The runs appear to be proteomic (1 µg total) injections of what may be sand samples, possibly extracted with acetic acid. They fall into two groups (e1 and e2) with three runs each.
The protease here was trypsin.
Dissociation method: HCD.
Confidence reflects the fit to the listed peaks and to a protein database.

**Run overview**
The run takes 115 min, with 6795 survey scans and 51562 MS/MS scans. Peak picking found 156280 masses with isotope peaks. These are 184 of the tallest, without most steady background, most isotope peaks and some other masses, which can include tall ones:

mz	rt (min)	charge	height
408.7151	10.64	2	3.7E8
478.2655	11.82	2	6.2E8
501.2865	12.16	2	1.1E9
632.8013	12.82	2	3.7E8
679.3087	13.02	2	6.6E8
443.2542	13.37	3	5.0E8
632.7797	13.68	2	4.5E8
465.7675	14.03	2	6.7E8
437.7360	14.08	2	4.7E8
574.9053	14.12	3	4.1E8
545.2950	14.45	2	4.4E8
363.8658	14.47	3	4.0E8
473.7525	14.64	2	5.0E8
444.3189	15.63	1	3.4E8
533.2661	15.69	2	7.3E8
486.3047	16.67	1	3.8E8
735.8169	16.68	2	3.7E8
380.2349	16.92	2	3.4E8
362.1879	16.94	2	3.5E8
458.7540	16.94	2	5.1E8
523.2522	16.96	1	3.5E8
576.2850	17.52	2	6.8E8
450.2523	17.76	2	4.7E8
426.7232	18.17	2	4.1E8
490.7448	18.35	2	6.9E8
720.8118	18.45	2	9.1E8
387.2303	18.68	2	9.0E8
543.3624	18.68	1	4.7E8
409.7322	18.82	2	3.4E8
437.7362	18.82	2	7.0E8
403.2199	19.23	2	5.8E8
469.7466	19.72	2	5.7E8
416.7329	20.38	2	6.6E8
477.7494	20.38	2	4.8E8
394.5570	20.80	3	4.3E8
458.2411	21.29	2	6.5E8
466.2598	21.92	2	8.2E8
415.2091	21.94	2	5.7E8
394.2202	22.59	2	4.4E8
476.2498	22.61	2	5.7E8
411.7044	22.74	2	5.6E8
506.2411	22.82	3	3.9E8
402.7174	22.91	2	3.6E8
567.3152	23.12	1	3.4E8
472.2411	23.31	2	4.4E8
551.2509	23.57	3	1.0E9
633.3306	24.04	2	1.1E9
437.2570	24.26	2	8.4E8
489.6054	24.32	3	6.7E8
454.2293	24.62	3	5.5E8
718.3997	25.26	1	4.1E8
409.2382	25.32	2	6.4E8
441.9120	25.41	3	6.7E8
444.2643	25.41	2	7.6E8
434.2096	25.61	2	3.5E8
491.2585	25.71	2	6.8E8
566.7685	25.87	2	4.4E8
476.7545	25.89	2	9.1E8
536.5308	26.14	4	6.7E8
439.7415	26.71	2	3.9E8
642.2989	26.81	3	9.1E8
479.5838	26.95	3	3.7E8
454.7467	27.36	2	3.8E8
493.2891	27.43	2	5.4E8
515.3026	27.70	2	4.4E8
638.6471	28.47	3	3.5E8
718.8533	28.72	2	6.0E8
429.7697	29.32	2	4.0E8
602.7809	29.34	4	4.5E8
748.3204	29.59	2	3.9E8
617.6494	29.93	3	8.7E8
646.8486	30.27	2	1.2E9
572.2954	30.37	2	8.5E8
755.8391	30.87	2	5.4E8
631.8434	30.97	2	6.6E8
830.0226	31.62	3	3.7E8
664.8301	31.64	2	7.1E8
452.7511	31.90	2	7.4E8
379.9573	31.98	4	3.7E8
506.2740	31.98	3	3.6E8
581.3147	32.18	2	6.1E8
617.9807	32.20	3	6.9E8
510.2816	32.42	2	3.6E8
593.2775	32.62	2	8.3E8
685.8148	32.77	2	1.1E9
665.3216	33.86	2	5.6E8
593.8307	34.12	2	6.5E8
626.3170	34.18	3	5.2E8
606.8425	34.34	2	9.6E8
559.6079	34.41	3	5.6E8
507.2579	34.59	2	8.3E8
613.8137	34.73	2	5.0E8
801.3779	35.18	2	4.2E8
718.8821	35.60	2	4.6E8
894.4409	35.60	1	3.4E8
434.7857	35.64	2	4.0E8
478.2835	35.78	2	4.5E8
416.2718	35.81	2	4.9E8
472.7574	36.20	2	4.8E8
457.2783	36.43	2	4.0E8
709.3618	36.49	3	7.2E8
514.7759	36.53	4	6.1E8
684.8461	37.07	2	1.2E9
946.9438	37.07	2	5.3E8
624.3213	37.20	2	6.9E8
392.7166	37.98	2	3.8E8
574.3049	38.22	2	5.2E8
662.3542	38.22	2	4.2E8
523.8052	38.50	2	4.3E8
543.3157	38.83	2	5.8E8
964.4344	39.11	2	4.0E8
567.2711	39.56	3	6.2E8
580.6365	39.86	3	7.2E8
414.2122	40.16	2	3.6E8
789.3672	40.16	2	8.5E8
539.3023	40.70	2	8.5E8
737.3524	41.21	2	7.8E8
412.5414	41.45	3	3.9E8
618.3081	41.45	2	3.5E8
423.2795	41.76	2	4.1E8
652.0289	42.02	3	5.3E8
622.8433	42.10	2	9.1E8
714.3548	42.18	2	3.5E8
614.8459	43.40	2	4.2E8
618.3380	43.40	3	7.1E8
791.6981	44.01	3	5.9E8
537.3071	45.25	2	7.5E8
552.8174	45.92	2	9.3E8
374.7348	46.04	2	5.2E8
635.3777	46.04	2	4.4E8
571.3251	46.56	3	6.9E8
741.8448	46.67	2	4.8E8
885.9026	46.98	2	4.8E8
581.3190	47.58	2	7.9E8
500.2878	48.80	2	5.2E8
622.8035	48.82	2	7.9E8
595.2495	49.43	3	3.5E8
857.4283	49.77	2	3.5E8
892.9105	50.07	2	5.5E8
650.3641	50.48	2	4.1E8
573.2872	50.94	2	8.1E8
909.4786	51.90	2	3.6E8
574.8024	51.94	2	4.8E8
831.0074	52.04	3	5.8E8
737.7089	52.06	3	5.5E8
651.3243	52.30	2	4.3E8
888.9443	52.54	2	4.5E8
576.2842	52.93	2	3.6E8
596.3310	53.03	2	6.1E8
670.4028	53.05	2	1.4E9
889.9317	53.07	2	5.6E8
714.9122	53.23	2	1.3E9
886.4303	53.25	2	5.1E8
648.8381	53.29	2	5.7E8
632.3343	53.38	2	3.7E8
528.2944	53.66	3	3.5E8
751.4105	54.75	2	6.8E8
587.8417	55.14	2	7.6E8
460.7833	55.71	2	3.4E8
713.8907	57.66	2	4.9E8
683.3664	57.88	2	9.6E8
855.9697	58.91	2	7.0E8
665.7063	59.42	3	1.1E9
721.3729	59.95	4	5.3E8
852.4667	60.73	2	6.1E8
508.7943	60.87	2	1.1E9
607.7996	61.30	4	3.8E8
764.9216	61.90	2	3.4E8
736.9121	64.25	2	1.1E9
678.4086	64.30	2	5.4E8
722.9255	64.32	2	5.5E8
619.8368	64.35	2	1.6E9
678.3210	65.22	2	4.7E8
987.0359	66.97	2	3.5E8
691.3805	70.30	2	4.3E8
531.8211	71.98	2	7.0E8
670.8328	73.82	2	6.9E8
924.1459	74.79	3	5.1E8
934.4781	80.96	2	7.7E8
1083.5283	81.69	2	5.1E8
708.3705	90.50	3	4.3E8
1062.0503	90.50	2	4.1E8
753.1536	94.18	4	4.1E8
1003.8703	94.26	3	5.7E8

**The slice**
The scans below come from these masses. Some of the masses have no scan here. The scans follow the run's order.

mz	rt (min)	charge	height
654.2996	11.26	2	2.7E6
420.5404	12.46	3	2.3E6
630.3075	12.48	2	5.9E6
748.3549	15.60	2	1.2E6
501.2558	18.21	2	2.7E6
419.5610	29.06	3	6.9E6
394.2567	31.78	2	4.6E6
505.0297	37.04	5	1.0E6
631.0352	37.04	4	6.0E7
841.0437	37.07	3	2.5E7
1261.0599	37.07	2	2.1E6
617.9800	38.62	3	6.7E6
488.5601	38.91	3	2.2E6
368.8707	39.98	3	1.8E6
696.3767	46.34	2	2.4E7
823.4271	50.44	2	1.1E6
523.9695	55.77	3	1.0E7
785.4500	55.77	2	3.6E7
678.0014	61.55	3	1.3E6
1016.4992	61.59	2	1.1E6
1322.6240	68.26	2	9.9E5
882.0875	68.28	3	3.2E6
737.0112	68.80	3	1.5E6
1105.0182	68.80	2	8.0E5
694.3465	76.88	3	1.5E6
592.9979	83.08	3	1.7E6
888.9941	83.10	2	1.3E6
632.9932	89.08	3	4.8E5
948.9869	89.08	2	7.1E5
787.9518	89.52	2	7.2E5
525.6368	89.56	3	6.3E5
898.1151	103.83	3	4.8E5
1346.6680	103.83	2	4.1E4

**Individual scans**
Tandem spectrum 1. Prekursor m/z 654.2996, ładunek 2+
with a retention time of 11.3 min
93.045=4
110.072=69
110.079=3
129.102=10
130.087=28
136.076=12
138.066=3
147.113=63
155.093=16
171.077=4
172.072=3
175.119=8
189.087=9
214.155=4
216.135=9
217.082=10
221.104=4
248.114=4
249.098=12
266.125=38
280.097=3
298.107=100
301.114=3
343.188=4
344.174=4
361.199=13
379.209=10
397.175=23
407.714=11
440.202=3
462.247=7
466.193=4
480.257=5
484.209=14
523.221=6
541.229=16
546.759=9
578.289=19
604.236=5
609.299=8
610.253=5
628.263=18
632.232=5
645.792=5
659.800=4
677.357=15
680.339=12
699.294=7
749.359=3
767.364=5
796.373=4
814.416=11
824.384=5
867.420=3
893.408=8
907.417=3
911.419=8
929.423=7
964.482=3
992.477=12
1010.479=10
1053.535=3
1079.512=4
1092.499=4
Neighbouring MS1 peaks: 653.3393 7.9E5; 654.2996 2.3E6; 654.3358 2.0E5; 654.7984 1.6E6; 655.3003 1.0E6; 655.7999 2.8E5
Putative IDs:
1. HQLTEASGSVC[Trioxidation]K (0.90)
Peak labels: Imm-H at 110.072, y1-H2O at 129.102, y1-NH3 at 130.087, y1 at 147.113, b2-H2O at 248.114, b2-NH3 at 249.098, b2 at 266.125, y2-H2O at 280.097, y2 at 298.107, b3-H2O at 361.199, b3 at 379.209, y3 at 397.175, b4-H2O at 462.247, y4-H2O at 466.193, b4 at 480.257, y4 at 484.209, y5-H2O at 523.221, y5 at 541.229, b5 at 609.299, y6-H2O at 610.253, y6 at 628.263, precursor-NH3++ at 645.792, b6 at 680.339, y7 at 699.294, b7-H2O at 749.359, b7 at 767.364, b8 at 824.384, b9-H2O at 893.408, b9 at 911.419, b10-H2O at 992.477, b10 at 1010.479

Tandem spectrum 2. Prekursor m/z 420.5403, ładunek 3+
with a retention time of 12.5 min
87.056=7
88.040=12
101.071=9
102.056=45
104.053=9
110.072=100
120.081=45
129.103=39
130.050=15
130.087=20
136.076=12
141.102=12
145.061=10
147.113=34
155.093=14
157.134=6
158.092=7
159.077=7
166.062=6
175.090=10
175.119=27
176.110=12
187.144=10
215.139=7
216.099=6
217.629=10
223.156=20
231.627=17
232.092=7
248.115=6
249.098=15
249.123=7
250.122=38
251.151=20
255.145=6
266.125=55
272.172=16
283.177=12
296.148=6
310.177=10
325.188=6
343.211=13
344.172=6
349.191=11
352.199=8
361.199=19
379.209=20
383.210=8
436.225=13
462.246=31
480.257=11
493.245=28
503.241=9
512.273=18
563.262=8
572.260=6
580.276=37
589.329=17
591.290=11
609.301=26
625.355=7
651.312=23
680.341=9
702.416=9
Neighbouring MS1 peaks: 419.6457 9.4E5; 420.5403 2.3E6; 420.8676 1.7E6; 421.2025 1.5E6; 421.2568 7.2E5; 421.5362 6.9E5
Relative to scan 1, the neutral mass is about 47.99 Da lighter. Recurring here: that scan's b2, b3, b4, b5, b6 and y1. Shifted by that mass: that scan's y2 to 250.122, y3 to 349.191, y4 to 436.225, y5 to 493.245, y6 to 580.276.
Putative IDs:
1. HQLTEASGSVCK (0.99)
Peak labels: Imm-Q at 101.071, Imm-E at 102.056, Imm-H at 110.072, y1-H2O at 129.103, y1-NH3 at 130.087, internal-SG at 145.061, y1 at 147.113, internal-AS at 159.077, internal-LT-CO at 187.144, internal-LT at 215.139, internal-ASG at 216.099, b4-H2O++ at 231.627, internal-SGS at 232.092, b2-H2O at 248.115, b2-NH3 at 249.098, y2 at 250.122, b2 at 266.125, b5-H2O++ at 296.148, y3 at 349.191, b3-H2O at 361.199, b3 at 379.209, y4 at 436.225, b4-H2O at 462.246, b4 at 480.257, y5 at 493.245, y6 at 580.276, b5-H2O at 591.290, b5 at 609.301, y7 at 651.312, b6 at 680.341

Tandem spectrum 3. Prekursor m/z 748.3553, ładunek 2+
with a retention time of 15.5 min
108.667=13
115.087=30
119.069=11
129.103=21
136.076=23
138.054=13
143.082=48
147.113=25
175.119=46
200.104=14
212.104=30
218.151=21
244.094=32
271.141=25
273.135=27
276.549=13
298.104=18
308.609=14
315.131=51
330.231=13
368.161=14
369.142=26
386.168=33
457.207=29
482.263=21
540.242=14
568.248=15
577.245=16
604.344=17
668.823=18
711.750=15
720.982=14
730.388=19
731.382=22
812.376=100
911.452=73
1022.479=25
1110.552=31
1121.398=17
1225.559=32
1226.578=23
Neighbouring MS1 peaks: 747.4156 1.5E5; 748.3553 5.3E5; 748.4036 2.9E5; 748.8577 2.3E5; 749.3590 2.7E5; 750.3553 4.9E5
Putative IDs:
1. AAQDAQVGGTDTYAK (0.99)
Peak labels: a2 at 115.087, y1-H2O at 129.103, Imm-Y at 136.076, b2 at 143.082, y1 at 147.113, internal-AQ at 200.104, y2 at 218.151, internal-QD at 244.094, b3 at 271.141, internal-AQD at 315.131, b4-H2O at 368.161, b4-NH3 at 369.142, b4 at 386.168, b5 at 457.207, y4 at 482.263, y8 at 812.376, y9 at 911.452, y10-NH3 at 1022.479, y11 at 1110.552

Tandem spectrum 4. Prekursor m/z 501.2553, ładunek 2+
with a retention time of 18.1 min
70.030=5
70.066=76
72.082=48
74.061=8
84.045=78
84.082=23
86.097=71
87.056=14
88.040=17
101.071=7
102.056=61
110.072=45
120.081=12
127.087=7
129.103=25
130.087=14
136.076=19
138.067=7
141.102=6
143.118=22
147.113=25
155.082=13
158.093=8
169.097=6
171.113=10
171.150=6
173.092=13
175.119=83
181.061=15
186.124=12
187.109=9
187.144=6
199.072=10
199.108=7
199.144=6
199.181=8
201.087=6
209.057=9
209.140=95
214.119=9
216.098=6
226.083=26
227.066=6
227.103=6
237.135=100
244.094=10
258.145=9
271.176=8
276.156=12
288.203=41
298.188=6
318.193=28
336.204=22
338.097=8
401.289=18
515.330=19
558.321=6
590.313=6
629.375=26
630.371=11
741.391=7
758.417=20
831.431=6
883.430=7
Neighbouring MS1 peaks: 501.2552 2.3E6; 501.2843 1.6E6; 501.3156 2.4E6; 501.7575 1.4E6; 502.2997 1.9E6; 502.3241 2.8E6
Putative IDs:
1. ENENNLLR (0.99)
Peak labels: Imm-E-H2O at 84.045, Imm-L/I at 86.097, Imm-N at 87.056, a1 at 102.056, y1-NH3 at 158.093, y1 at 175.119, a2 at 216.098, b2-H2O at 226.083, b2-NH3 at 227.066, b2 at 244.094, y2-NH3 at 271.176, y2 at 288.203, y3 at 401.289, y4 at 515.330, y5 at 629.375, y6-NH3 at 741.391, y6 at 758.417

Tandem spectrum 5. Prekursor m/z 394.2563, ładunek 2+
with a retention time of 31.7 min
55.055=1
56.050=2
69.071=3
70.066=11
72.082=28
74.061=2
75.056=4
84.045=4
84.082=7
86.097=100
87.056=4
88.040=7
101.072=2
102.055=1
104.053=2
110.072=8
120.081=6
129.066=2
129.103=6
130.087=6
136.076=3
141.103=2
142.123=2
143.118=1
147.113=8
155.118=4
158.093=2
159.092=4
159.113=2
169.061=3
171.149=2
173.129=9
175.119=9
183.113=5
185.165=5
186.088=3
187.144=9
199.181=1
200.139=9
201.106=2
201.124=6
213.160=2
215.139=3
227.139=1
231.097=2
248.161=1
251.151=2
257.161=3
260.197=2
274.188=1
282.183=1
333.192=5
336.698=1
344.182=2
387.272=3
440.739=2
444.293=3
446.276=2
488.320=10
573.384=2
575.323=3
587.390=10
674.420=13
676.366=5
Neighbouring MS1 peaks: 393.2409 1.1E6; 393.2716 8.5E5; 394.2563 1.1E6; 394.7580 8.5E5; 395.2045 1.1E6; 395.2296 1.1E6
Putative IDs:
1. LSVTLVR (0.95)
Peak labels: Imm-V at 72.082, Imm-T at 74.061, Imm-L/I at 86.097, y1-NH3 at 158.093, a2 at 173.129, y1 at 175.119, b2-H2O at 183.113, internal-LV-CO at 185.165, internal-TL-CO at 187.144, b2 at 201.124, internal-LV at 213.160, internal-TL at 215.139, y2-NH3 at 257.161, y2 at 274.188, b3-H2O at 282.183, y3 at 387.272, y4 at 488.320, y5 at 587.390, y6 at 674.420

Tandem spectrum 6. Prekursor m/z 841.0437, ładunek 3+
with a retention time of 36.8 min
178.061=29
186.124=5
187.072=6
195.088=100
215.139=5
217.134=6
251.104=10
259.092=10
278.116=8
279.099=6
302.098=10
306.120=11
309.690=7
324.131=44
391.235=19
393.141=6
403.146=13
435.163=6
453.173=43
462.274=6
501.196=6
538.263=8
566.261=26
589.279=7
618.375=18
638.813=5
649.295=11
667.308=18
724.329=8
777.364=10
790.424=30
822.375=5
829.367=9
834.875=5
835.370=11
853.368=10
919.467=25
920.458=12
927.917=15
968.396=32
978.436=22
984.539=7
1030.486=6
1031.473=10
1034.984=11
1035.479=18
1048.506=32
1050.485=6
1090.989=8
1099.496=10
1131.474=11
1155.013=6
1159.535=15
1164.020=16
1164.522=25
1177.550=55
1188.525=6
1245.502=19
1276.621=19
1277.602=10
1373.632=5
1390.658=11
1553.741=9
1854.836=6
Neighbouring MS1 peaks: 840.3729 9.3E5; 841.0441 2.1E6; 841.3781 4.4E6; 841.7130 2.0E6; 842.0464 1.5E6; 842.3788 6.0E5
Putative IDs:
1. GHEELTGEDYNVEEEGDRAPFK (0.99)
Peak labels: internal-GE at 187.072, b2 at 195.088, internal-LT at 215.139, internal-DY-CO at 251.104, internal-EE at 259.092, internal-YN at 278.116, internal-DY at 279.099, internal-GED at 302.098, b3-H2O at 306.120, y5++ at 309.690, b3 at 324.131, y3 at 391.235, internal-DYN at 393.141, internal-TGED at 403.146, b4-H2O at 435.163, b4 at 453.173, y4 at 462.274, a5 at 538.263, b5 at 566.261, y10++ at 589.279, y5 at 618.375, y11++ at 638.813, b6-H2O at 649.295, b6 at 667.308, b7 at 724.329, y13++ at 777.364, y7 at 790.424, y14++ at 834.875, precursor-NH3+++ at 835.370, b8 at 853.368, y8 at 919.467, y16++ at 927.917, b9 at 968.396, y17++ at 978.436, y9-H2O at 1030.486, y9-NH3 at 1031.473, y18++ at 1034.984, y18++ M+1 at 1035.479, y9 at 1048.506, y19-NH3++ at 1090.989, y19++ at 1099.496, b10 at 1131.474, y20-H2O++ at 1155.013, y10-H2O at 1159.535, y20++ at 1164.020, y20++ M+1 at 1164.522, y10 at 1177.550, b11 at 1245.502, y11 at 1276.621, y12-NH3 at 1373.632, y12 at 1390.658, y13 at 1553.741, y16 at 1854.836

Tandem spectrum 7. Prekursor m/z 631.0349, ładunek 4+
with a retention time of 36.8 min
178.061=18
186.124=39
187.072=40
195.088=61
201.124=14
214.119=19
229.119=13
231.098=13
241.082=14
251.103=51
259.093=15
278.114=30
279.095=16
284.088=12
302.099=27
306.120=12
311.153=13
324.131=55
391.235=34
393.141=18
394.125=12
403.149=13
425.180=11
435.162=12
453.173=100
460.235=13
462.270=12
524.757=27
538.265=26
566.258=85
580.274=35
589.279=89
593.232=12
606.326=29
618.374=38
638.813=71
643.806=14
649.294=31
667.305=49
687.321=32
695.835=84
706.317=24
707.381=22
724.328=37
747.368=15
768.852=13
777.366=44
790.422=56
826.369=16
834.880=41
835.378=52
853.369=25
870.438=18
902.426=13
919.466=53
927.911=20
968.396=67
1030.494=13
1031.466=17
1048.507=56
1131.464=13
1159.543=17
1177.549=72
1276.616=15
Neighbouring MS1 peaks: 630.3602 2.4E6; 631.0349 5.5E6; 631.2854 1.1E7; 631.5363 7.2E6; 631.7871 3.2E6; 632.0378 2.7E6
Same neutral mass as scan 6, at another charge and at about the same time. Recurring here: that scan's y9, y10, y10++, y11, y11++, y13++, y14++ and y16++.
Putative IDs:
1. GHEELTGEDYNVEEEGDRAPFK (0.99)
Peak labels: internal-NV-CO at 186.124, internal-GE at 187.072, b2 at 195.088, internal-VE-CO at 201.124, internal-NV at 214.119, internal-VE at 229.119, internal-EE-CO at 231.098, internal-EE-H2O at 241.082, internal-DY-CO at 251.103, internal-EE at 259.093, internal-YN at 278.114, internal-DY at 279.095, internal-GED-H2O at 284.088, internal-GED at 302.099, b3-H2O at 306.120, b3 at 324.131, y3 at 391.235, internal-DYN at 393.141, internal-TGED at 403.149, a4 at 425.180, b4-H2O at 435.162, b4 at 453.173, y8++ at 460.235, y4 at 462.270, y9++ at 524.757, a5 at 538.265, b5 at 566.258, y10-H2O++ at 580.274, y10++ at 589.279, y5 at 618.374, y11++ at 638.813, b6-H2O at 649.294, b6 at 667.305, y12-NH3++ at 687.321, y12++ at 695.835, b7-H2O at 706.317, b7 at 724.328, y13-NH3++ at 768.852, y13++ at 777.366, y7 at 790.422, y14-NH3++ at 826.369, y14++ at 834.880, y14++ M+1 at 835.378, b8 at 853.369, y8 at 919.466, y16++ at 927.911, b9 at 968.396, y9-H2O at 1030.494, y9 at 1048.507, b10 at 1131.464, y10-H2O at 1159.543, y10 at 1177.549, y11 at 1276.616

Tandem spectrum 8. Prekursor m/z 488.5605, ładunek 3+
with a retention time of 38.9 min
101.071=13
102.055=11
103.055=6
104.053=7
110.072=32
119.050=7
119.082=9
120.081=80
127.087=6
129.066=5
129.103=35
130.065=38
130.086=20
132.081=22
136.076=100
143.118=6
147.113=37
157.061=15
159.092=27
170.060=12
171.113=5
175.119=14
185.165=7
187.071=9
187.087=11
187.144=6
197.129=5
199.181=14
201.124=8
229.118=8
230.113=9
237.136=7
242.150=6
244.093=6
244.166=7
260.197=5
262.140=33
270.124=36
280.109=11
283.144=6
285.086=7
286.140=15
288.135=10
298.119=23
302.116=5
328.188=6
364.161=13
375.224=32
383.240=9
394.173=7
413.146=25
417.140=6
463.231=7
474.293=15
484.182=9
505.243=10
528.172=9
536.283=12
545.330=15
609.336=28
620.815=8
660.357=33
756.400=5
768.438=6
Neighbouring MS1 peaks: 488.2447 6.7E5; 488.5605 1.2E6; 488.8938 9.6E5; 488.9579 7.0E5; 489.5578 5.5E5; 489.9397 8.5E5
Putative IDs:
1. WDDQFYPEHVK (0.99)
Peak labels: Imm-Q at 101.071, Imm-E at 102.055, Imm-H at 110.072, Imm-F at 120.081, y1-H2O at 129.103, y1-NH3 at 130.086, Imm-Y at 136.076, y1 at 147.113, Imm-W at 159.092, b2 at 302.116, internal-PEH at 364.161, y3 at 383.240, b3 at 417.140, internal-PEHV at 463.231, b4-NH3 at 528.172, y5 at 609.336

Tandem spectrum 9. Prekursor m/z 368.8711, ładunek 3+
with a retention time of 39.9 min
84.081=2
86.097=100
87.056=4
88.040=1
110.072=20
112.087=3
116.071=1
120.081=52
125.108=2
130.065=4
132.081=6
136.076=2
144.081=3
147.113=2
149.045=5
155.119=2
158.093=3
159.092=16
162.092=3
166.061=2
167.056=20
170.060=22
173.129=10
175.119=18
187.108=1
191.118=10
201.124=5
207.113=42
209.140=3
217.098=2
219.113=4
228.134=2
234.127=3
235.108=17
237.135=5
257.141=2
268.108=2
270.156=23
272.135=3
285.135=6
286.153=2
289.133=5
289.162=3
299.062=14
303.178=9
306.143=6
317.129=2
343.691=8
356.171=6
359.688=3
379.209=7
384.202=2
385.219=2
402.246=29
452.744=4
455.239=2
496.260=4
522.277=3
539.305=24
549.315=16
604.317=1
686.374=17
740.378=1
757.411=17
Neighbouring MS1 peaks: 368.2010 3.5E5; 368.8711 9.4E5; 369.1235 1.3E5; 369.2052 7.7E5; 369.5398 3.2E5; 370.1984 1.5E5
Putative IDs:
1. LSFAFHVQR (0.99)
Peak labels: Imm-L/I at 86.097, Imm-H at 110.072, Imm-R-NH3 at 112.087, Imm-F at 120.081, y1-NH3 at 158.093, a2 at 173.129, y1 at 175.119, internal-FA-CO at 191.118, b2 at 201.124, internal-SF-CO at 207.113, internal-HV-CO at 209.140, internal-SF-H2O at 217.098, internal-FA at 219.113, internal-VQ at 228.134, internal-SF at 235.108, internal-HV at 237.135, internal-FH-CO at 257.141, y4++ at 270.156, internal-FH at 285.135, y2-NH3 at 286.153, y2 at 303.178, internal-SFA at 306.143, y5++ at 343.691, internal-AFH at 356.171, y6++ at 379.209, internal-FHV at 384.202, y3-NH3 at 385.219, y3 at 402.246, y7++ at 452.744, internal-AFHV at 455.239, y8++ at 496.260, y4-NH3 at 522.277, y4 at 539.305, y5 at 686.374, y6-NH3 at 740.378, y6 at 757.411

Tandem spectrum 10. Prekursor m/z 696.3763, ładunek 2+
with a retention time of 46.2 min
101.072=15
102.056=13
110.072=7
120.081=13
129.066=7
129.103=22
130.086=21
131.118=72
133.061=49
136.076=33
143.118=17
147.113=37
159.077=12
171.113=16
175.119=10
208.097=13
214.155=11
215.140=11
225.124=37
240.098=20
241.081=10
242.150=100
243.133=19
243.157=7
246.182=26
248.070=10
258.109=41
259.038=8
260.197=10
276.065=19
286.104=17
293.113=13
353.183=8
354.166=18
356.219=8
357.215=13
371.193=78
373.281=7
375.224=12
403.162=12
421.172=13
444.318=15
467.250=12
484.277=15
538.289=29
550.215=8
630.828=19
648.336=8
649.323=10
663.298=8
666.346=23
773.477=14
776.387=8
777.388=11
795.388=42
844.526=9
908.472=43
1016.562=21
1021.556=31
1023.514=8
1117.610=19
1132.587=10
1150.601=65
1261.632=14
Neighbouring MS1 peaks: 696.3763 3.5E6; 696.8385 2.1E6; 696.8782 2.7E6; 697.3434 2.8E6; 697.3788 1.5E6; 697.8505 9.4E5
Putative IDs:
1. IQELLEQYEVK (0.99)
Peak labels: Imm-Q at 101.072, Imm-E at 102.056, y1-H2O at 129.103, y1-NH3 at 130.086, Imm-Y at 136.076, y1 at 147.113, a2 at 214.155, internal-EL-CO at 215.140, b2-NH3 at 225.124, internal-QE-H2O at 240.098, b2 at 242.150, internal-EL at 243.133, y2 at 246.182, internal-QE at 258.109, internal-YE at 293.113, b3-H2O at 353.183, b3-NH3 at 354.166, internal-ELL at 356.219, y3-H2O at 357.215, b3 at 371.193, y3 at 375.224, internal-EQY-H2O at 403.162, internal-EQY at 421.172, b4-NH3 at 467.250, b4 at 484.277, y4 at 538.289, internal-EQYE at 550.215, y10-H2O++ at 630.828, y5-H2O at 648.336, y5-NH3 at 649.323, y5 at 666.346, y6 at 795.388, y7 at 908.472, y8 at 1021.556, y9-H2O at 1132.587, y9 at 1150.601, y10-NH3 at 1261.632
Further peaks fit a co-eluting peptide: DC[Carbamidomethyl]TGDASEIALLK, charge 2, m/z 696.84; its peaks: y2 at 260.197, b2 at 276.065, y3 at 373.281, y4 at 444.318, y7 at 773.477, y10 at 1016.562, y11 at 1117.610

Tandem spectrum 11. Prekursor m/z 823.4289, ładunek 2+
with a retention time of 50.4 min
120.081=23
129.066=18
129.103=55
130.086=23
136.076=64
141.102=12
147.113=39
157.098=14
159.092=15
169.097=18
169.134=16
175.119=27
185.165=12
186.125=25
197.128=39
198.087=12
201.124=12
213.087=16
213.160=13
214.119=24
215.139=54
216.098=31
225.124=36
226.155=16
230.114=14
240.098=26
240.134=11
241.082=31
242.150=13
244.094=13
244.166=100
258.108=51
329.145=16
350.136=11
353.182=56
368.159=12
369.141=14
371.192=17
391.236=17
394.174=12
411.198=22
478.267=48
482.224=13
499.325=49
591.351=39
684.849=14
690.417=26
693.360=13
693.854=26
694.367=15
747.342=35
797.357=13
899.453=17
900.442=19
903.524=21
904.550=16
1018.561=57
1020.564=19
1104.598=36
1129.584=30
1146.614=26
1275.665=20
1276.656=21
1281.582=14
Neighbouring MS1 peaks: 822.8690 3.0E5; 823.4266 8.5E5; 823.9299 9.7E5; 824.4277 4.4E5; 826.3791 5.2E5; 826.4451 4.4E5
Putative IDs:
1. EIQEQN[Deamidated]GGVVISFPK (0.95)
Peak labels: Imm-F at 120.081, y1-H2O at 129.103, y1-NH3 at 130.086, y1 at 147.113, internal-GV at 157.098, internal-VI-CO at 185.165, internal-IS at 201.124, internal-VI at 213.160, internal-GGV at 214.119, a2 at 215.139, internal-QN[Deamidated]-CO at 216.098, b2-H2O at 225.124, y2-H2O at 226.155, internal-QE-CO at 230.114, internal-QE-H2O at 240.098, internal-IQ at 242.150, internal-QN[Deamidated] at 244.094, y2 at 244.166, internal-QE at 258.108, internal-N[Deamidated]GGV at 329.145, b3-H2O at 353.182, b3 at 371.192, y3 at 391.236, y4 at 478.267, b4-H2O at 482.224, y5 at 591.351, y6 at 690.417, y13-H2O++ at 693.360, y13-NH3++ at 693.854, y9 at 903.524, y10 at 1018.561, y11-NH3 at 1129.584, y11 at 1146.614, y12 at 1275.665

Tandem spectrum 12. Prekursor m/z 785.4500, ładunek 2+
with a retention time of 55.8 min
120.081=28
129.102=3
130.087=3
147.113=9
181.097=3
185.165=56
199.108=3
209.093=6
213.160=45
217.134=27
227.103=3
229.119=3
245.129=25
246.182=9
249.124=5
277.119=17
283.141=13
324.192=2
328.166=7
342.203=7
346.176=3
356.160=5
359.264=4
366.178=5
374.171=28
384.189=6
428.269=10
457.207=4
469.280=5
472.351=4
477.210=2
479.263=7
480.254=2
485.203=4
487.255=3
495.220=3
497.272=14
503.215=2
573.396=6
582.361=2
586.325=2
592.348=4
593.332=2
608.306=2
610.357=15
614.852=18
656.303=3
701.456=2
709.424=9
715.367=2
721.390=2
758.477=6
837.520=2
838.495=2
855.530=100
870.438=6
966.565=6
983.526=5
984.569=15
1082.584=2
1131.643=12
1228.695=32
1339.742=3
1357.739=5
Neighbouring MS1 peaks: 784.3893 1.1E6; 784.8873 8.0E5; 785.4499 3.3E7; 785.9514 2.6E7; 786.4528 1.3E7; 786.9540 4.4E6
Putative IDs:
1. LVEPFEPGQTLIVK (0.99)
Peak labels: Imm-F at 120.081, y1-H2O at 129.102, y1-NH3 at 130.087, y1 at 147.113, a2 at 185.165, internal-EP-CO at 199.108, internal-EP-H2O at 209.093, b2 at 213.160, internal-PF-CO at 217.134, internal-EP at 227.103, internal-VE at 229.119, internal-PF at 245.129, y2 at 246.182, internal-FE-CO at 249.124, internal-FE at 277.119, internal-PGQ at 283.141, b3-H2O at 324.192, b3 at 342.203, internal-EPF-H2O at 356.160, y3 at 359.264, internal-EPF at 374.171, internal-PGQT at 384.189, y8++ at 428.269, y4 at 472.351, internal-PGQTL at 497.272, internal-EPFE at 503.215, y5 at 573.396, b5 at 586.325, internal-PGQTLI at 610.357, y11++ at 614.852, internal-PFEPGQ at 656.303, y6 at 701.456, b6 at 715.367, y7 at 758.477, y8-H2O at 837.520, y8 at 855.530, y9-H2O at 966.565, y9 at 984.569, y10 at 1131.643, y11 at 1228.695, y12 at 1357.739

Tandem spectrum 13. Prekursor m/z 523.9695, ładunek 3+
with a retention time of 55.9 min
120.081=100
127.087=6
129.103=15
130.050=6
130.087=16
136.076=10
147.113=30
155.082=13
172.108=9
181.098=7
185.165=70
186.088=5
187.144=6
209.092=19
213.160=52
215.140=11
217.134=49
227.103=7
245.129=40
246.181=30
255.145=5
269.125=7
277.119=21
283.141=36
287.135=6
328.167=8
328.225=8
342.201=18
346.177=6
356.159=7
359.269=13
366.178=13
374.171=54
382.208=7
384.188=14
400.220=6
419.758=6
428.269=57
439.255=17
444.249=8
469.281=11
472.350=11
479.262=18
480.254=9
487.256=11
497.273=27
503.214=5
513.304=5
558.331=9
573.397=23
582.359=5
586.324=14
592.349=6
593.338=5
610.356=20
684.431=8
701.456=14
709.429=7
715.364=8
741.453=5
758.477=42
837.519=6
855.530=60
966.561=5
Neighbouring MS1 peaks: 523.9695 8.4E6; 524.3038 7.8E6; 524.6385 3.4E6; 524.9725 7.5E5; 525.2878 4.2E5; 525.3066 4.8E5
The same neutral mass as scan 12, at another charge and at about the same time. Shared peaks include scan 12's y2, y3, y4, y5, y6, y7, y8 and y8++.
Putative IDs:
1. LVEPFEPGQTLIVK (0.99)
Peak labels: Imm-F at 120.081, internal-PG-CO at 127.087, y1-H2O at 129.103, y1-NH3 at 130.087, y1 at 147.113, internal-PG at 155.082, a2 at 185.165, internal-GQ at 186.088, internal-TL-CO at 187.144, internal-EP-H2O at 209.092, b2 at 213.160, internal-TL at 215.140, internal-PF-CO at 217.134, internal-EP at 227.103, internal-PF at 245.129, y2 at 246.181, internal-GQT-H2O at 269.125, internal-FE at 277.119, internal-PGQ at 283.141, internal-GQT at 287.135, internal-TLI at 328.225, b3 at 342.201, internal-EPF-H2O at 356.159, y3 at 359.269, internal-EPF at 374.171, internal-PGQT at 384.188, internal-GQTL at 400.220, y8-NH3++ at 419.758, y8++ at 428.269, b4 at 439.255, y4 at 472.350, internal-PGQTL at 497.273, internal-EPFE at 503.214, a5 at 558.331, y5 at 573.397, b5 at 586.324, internal-PGQTLI at 610.356, y6-NH3 at 684.431, y6 at 701.456, b6 at 715.364, y7-NH3 at 741.453, y7 at 758.477, y8-H2O at 837.519, y8 at 855.530, y9-H2O at 966.561

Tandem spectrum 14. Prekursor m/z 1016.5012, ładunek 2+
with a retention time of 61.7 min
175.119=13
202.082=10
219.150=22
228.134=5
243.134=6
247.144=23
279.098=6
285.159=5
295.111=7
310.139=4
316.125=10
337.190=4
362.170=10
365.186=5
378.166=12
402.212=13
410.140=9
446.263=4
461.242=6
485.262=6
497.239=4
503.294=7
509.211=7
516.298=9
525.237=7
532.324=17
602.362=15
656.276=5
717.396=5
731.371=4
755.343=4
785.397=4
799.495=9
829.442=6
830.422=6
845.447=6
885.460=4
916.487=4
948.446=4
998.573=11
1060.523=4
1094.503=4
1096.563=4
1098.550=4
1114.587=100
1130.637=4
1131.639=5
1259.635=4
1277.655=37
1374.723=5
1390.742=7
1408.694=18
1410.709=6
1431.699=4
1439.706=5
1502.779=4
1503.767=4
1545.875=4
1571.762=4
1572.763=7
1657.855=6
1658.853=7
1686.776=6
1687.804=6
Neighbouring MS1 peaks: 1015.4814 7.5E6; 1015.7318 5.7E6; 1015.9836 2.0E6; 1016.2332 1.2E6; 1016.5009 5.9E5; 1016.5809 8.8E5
Putative IDs:
1. VFVDYMYPTAQDVTNIR (0.99)
Peak labels: y1 at 175.119, a2 at 219.150, internal-NI at 228.134, b2 at 247.144, internal-DY at 279.098, internal-YM at 295.111, internal-FVD at 362.170, internal-VDY at 378.166, internal-DYM at 410.140, b4 at 461.242, y4 at 503.294, internal-VDYM at 509.211, internal-FVDY at 525.237, y5 at 602.362, y6 at 717.396, b6 at 755.343, y7 at 845.447, y8 at 916.487, y10-H2O at 1096.563, y10 at 1114.587, y11-H2O at 1259.635, y11 at 1277.655, y12 at 1408.694, y13 at 1571.762, y13 M+1 at 1572.763, y14 at 1686.776

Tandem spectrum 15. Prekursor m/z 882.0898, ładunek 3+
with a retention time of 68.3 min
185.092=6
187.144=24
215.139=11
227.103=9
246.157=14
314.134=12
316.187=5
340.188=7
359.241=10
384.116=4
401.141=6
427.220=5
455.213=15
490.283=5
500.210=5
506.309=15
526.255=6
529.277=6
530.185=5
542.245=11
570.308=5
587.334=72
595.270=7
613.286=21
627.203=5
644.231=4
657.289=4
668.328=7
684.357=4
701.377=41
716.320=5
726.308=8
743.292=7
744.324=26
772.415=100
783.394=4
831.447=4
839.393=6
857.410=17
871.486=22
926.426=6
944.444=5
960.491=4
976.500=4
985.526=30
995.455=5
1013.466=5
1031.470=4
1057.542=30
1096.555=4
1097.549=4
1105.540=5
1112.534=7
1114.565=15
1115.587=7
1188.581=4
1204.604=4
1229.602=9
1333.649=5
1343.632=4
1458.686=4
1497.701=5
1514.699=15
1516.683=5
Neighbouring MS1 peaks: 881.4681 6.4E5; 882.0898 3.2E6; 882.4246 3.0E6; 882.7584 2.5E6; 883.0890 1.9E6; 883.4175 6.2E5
Putative IDs:
1. SPELDAMLSSVGGGNDENVANPMLAR (0.99)
Peak labels: b2 at 185.092, internal-PE at 227.103, y2 at 246.157, b3 at 314.134, internal-PEL at 340.188, y3 at 359.241, b4 at 427.220, internal-PELD at 455.213, y4 at 490.283, internal-PELDA at 526.255, b5 at 542.245, y5-NH3 at 570.308, y5 at 587.334, b6-H2O at 595.270, b6 at 613.286, internal-PELDAM at 657.289, y6-NH3 at 684.357, y6 at 701.377, b7-H2O at 726.308, b7 at 744.324, y7 at 772.415, b8-H2O at 839.393, b8 at 857.410, y8 at 871.486, b9-H2O at 926.426, b9 at 944.444, y9 at 985.526, b10-H2O at 1013.466, b10 at 1031.470, y10-H2O at 1096.555, y10-NH3 at 1097.549, b11-H2O at 1112.534, y10 at 1114.565, y11 at 1229.602, y12 at 1343.632, y15-NH3 at 1497.701, y15 at 1514.699

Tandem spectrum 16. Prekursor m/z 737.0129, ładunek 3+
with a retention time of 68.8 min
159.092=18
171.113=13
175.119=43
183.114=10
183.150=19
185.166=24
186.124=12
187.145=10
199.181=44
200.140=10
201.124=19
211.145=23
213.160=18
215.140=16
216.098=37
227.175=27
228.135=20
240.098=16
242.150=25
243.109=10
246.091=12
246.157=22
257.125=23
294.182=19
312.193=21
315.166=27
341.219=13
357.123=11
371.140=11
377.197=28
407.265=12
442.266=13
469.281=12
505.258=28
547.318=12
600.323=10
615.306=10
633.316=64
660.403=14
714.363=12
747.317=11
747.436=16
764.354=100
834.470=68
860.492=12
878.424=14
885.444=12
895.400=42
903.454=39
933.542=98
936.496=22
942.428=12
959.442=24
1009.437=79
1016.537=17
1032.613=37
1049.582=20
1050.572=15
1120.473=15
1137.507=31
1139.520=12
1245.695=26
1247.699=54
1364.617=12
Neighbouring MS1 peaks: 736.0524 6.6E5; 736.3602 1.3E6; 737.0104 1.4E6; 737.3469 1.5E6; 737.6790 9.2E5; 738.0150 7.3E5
Putative IDs:
1. VLQQMGGMGGLQNMMQQMAR (0.99)
Peak labels: y1 at 175.119, a2 at 185.166, b2 at 213.160, internal-GGL at 228.135, internal-MGG at 246.091, y2 at 246.157, b3 at 341.219, y3 at 377.197, b4 at 469.281, y4 at 505.258, b5 at 600.323, y5 at 633.316, b7 at 714.363, y6-NH3 at 747.317, y6 at 764.354, y7 at 895.400, b10-NH3 at 942.428, b10 at 959.442, y8 at 1009.437, y9-NH3 at 1120.473, y9 at 1137.507, y12 at 1364.617

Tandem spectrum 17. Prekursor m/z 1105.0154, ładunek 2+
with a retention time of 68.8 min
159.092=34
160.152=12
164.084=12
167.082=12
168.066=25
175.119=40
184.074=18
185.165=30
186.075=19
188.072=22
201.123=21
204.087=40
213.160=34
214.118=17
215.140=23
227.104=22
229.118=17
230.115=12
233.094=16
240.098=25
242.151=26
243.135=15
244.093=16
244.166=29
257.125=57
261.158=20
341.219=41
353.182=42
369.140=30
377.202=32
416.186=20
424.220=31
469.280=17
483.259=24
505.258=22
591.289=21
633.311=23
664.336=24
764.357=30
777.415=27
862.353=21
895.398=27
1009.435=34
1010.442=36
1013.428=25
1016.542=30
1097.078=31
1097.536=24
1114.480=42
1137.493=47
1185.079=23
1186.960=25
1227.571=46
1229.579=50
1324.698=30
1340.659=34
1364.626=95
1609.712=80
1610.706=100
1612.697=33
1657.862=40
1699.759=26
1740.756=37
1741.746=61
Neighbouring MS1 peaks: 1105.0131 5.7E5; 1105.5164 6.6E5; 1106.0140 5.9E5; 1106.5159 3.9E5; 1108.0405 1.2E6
Same neutral mass as scan 16, in a different charge state and at about the same time. The peaks in common include that scan's y3, y4, y5, y6, y7, y8, y9 and y12.
Putative IDs:
1. VLQQMGGMGGLQNMMQQMAR (0.99)
Peak labels: y1 at 175.119, a2 at 185.165, b2 at 213.160, b3 at 341.219, y3 at 377.202, b4 at 469.280, y4 at 505.258, y5 at 633.311, y6 at 764.357, y7 at 895.398, y8 at 1009.435, y8 M+1 at 1010.442, y9 at 1137.493, y12 at 1364.626, y15 at 1609.712, y15 M+1 at 1610.706, y16 at 1740.756, y16 M+1 at 1741.746

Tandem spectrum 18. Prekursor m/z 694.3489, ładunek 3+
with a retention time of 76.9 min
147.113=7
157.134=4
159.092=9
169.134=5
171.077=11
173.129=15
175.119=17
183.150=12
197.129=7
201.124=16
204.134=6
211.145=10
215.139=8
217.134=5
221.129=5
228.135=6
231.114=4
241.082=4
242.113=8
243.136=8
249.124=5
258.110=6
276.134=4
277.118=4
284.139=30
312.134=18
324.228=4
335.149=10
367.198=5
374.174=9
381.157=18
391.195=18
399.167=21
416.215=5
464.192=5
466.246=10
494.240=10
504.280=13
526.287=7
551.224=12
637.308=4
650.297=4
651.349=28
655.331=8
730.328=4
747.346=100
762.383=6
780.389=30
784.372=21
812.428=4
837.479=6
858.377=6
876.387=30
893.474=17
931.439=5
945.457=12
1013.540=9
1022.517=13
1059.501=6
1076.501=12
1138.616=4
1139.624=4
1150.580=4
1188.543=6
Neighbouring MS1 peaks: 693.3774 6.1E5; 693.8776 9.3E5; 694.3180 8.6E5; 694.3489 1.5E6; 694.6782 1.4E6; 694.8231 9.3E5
Putative IDs:
1. PILSDEEFQELEFLSER (0.90)
Peak labels: y1 at 175.119, a2 at 183.150, b2 at 211.145, b3 at 324.228, y3 at 391.195, y4 at 504.280, b5 at 526.287, y5 at 651.349, b6 at 655.331, y6-H2O at 762.383, y6 at 780.389, b7 at 784.372, y7 at 893.474, b8 at 931.439, y8 at 1022.517, b9 at 1059.501, y9 at 1150.580, b10 at 1188.543

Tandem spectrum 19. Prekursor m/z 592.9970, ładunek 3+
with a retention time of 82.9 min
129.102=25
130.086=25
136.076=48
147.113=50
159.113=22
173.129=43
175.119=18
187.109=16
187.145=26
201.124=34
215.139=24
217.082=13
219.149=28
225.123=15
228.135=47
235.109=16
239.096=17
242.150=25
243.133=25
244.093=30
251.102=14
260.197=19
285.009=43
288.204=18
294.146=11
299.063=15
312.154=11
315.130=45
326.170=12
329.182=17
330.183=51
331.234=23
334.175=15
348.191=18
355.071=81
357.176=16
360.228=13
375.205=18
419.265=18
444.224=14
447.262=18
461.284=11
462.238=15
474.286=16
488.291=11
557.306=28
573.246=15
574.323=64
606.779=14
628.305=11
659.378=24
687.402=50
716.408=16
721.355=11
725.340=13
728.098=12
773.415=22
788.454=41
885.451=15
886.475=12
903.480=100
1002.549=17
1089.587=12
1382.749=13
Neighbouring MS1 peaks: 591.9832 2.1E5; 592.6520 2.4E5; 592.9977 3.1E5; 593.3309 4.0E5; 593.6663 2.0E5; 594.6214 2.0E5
Putative IDs:
1. LSFVQLSVDTLNEAIK (0.99)
Peak labels: y1-H2O at 129.102, y1-NH3 at 130.086, y1 at 147.113, a2 at 173.129, b2 at 201.124, y2 at 260.197, internal-NEA at 315.130, internal-QLS at 329.182, b3-H2O at 330.183, y3 at 331.234, internal-SFV at 334.175, b3 at 348.191, internal-LNE at 357.176, internal-FVQ at 375.205, a4 at 419.265, b4 at 447.262, internal-SFVQ at 462.238, internal-FVQL at 488.291, b5-H2O at 557.306, y5 at 574.323, y6 at 687.402, y7 at 788.454, y8 at 903.480, y9 at 1002.549, y10 at 1089.587

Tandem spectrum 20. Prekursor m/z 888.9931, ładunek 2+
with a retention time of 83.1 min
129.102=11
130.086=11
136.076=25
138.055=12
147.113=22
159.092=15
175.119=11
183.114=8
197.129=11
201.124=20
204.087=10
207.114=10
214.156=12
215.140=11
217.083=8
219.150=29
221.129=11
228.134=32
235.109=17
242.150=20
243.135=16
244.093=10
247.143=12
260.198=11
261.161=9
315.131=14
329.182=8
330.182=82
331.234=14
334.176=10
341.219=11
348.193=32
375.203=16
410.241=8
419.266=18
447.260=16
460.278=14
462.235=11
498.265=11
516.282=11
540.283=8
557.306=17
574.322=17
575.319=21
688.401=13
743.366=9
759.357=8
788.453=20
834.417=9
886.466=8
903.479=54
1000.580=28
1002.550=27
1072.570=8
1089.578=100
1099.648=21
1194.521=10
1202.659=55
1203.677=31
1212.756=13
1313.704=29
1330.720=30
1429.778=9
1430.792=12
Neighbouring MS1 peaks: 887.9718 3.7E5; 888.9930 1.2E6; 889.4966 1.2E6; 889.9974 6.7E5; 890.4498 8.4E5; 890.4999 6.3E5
Same neutral mass as scan 19, at another charge and at about the same time. The peaks in common include that scan's y1, y2, y3, y5, y7, y8, y9 and y10.
Putative IDs:
1. LSFVQLSVDTLNEAIK (0.99)
Peak labels: y1-H2O at 129.102, y1-NH3 at 130.086, y1 at 147.113, b2-H2O at 183.114, internal-TL-H2O at 197.129, b2 at 201.124, internal-SF-CO at 207.114, internal-QL-CO at 214.156, internal-TL at 215.140, internal-DT at 217.083, internal-FV-CO at 219.150, internal-VQ at 228.134, internal-SF at 235.109, internal-QL at 242.150, internal-NE at 244.093, internal-FV at 247.143, y2 at 260.198, internal-NEA at 315.131, internal-QLS at 329.182, b3-H2O at 330.182, y3 at 331.234, internal-SFV at 334.176, internal-VQL at 341.219, b3 at 348.193, internal-FVQ at 375.203, a4 at 419.266, b4 at 447.260, y4 at 460.278, internal-SFVQ at 462.235, b5-H2O at 557.306, y5 at 574.322, b5 at 575.319, b6 at 688.401, y7 at 788.453, y8 at 903.479, y9 at 1002.550, b10-H2O at 1072.570, y10 at 1089.578, y11 at 1202.659, y12-NH3 at 1313.704, y12 at 1330.720, y13 at 1429.778, y13 M+1 at 1430.792

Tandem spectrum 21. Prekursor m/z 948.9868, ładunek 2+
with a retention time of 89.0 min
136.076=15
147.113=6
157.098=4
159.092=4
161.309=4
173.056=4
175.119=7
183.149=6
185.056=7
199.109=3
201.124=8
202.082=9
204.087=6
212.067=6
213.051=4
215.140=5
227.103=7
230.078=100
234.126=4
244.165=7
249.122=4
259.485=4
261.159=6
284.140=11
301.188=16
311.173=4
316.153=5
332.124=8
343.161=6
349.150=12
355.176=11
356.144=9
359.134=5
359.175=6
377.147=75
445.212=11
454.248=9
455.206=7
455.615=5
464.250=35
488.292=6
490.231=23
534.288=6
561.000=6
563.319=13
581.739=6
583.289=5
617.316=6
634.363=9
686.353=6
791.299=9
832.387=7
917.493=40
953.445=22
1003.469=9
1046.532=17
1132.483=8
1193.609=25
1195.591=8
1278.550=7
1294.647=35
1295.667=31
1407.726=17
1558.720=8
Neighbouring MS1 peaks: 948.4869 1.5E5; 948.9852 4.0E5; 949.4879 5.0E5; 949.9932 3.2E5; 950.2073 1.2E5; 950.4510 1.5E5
Putative IDs:
1. DNFLLTFEPWAVYGPK (0.99)
Peak labels: Imm-Y at 136.076, y1 at 147.113, Imm-W at 159.092, internal-EP-CO at 199.109, a2 at 202.082, b2-H2O at 212.067, b2-NH3 at 213.051, internal-LT at 215.140, internal-EP at 227.103, b2 at 230.078, y2 at 244.165, internal-TF at 249.122, internal-FL at 261.159, internal-PW at 284.140, y3 at 301.188, a3 at 349.150, internal-PWA at 355.176, b3-H2O at 359.134, b3 at 377.147, internal-PWAV at 454.248, y4 at 464.250, b4 at 490.231, y5 at 563.319, y6 at 634.363, b6-H2O at 686.353, y8 at 917.493, y9 at 1046.532, y10 at 1193.609, y11 at 1294.647, y12 at 1407.726

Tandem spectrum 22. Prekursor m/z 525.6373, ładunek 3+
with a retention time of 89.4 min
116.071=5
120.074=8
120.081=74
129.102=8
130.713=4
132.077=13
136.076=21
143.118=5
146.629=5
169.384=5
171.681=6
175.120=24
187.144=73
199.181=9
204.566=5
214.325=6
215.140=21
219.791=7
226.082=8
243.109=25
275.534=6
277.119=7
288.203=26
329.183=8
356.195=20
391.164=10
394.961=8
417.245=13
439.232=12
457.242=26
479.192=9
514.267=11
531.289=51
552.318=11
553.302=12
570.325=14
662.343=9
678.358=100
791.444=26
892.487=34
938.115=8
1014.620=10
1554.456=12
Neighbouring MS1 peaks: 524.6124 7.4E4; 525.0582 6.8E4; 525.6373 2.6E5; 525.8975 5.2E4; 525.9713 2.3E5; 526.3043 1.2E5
Putative IDs:
1. TLNQLLTIFNELR (0.99)
Peak labels: Imm-F at 120.081, y1 at 175.120, a2 at 187.144, b2 at 215.140, internal-NQ at 243.109, y2 at 288.203, b3 at 329.183, internal-LNQ at 356.195, internal-FNE at 391.164, y3 at 417.245, b4-H2O at 439.232, b4 at 457.242, y4-NH3 at 514.267, y4 at 531.289, b5-H2O at 552.318, b5-NH3 at 553.302, b5 at 570.325, y5 at 678.358, y6 at 791.444, y7 at 892.487

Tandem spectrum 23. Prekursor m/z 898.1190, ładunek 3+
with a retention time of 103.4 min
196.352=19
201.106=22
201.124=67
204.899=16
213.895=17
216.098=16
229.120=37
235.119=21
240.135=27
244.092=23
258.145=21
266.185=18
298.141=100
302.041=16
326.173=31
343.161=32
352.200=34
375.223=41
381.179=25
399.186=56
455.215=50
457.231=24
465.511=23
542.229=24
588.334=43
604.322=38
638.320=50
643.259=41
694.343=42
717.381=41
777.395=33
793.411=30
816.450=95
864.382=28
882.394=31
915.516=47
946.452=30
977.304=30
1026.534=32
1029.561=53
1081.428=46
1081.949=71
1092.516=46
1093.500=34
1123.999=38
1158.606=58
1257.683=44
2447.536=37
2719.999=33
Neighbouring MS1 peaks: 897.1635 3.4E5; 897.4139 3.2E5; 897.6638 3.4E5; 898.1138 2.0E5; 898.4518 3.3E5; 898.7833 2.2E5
Putative IDs:
1. DEPAETPAAPVEEVVENVVENVVEK (0.90)
Peak labels: internal-PAA at 240.135, y2-H2O at 258.145, internal-EPA at 298.141, internal-PVE at 326.173, internal-VEN at 343.161, y3 at 375.223, internal-PAET at 399.186, internal-PVEE at 455.215, internal-VEEV at 457.231, y5 at 588.334, b6 at 643.259, y6 at 717.381, y7 at 816.450, b9-H2O at 864.382, b9 at 882.394, y8 at 915.516, y9 at 1029.561, y10 at 1158.606, y11 at 1257.683

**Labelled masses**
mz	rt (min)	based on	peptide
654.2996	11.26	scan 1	HQLTEASGSVC[Trioxidation]K
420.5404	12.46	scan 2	HQLTEASGSVCK
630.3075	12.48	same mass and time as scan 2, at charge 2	HQLTEASGSVCK
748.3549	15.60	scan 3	AAQDAQVGGTDTYAK
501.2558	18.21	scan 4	ENENNLLR
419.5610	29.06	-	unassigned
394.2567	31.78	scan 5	LSVTLVR
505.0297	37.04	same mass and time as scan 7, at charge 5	GHEELTGEDYNVEEEGDRAPFK
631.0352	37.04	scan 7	GHEELTGEDYNVEEEGDRAPFK
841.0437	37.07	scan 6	GHEELTGEDYNVEEEGDRAPFK
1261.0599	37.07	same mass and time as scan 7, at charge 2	GHEELTGEDYNVEEEGDRAPFK
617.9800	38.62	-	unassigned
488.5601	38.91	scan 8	WDDQFYPEHVK
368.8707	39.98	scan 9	LSFAFHVQR
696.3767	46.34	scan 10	IQELLEQYEVK
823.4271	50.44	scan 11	EIQEQN[Deamidated]GGVVISFPK
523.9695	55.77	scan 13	LVEPFEPGQTLIVK
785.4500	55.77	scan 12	LVEPFEPGQTLIVK
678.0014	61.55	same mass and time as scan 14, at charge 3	VFVDYMYPTAQDVTNIR
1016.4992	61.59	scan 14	VFVDYMYPTAQDVTNIR
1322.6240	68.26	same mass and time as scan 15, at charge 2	SPELDAMLSSVGGGNDENVANPMLAR
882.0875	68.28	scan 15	SPELDAMLSSVGGGNDENVANPMLAR
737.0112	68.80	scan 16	VLQQMGGMGGLQNMMQQMAR
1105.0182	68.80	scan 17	VLQQMGGMGGLQNMMQQMAR
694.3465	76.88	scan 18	PILSDEEFQELEFLSER
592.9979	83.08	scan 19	LSFVQLSVDTLNEAIK
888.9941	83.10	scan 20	LSFVQLSVDTLNEAIK
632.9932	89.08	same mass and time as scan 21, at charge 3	DNFLLTFEPWAVYGPK
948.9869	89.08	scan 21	DNFLLTFEPWAVYGPK
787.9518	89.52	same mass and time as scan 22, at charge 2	TLNQLLTIFNELR
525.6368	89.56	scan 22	TLNQLLTIFNELR
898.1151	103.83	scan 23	DEPAETPAAPVEEVVENVVENVVEK
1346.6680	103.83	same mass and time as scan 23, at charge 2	DEPAETPAAPVEEVVENVVENVVEK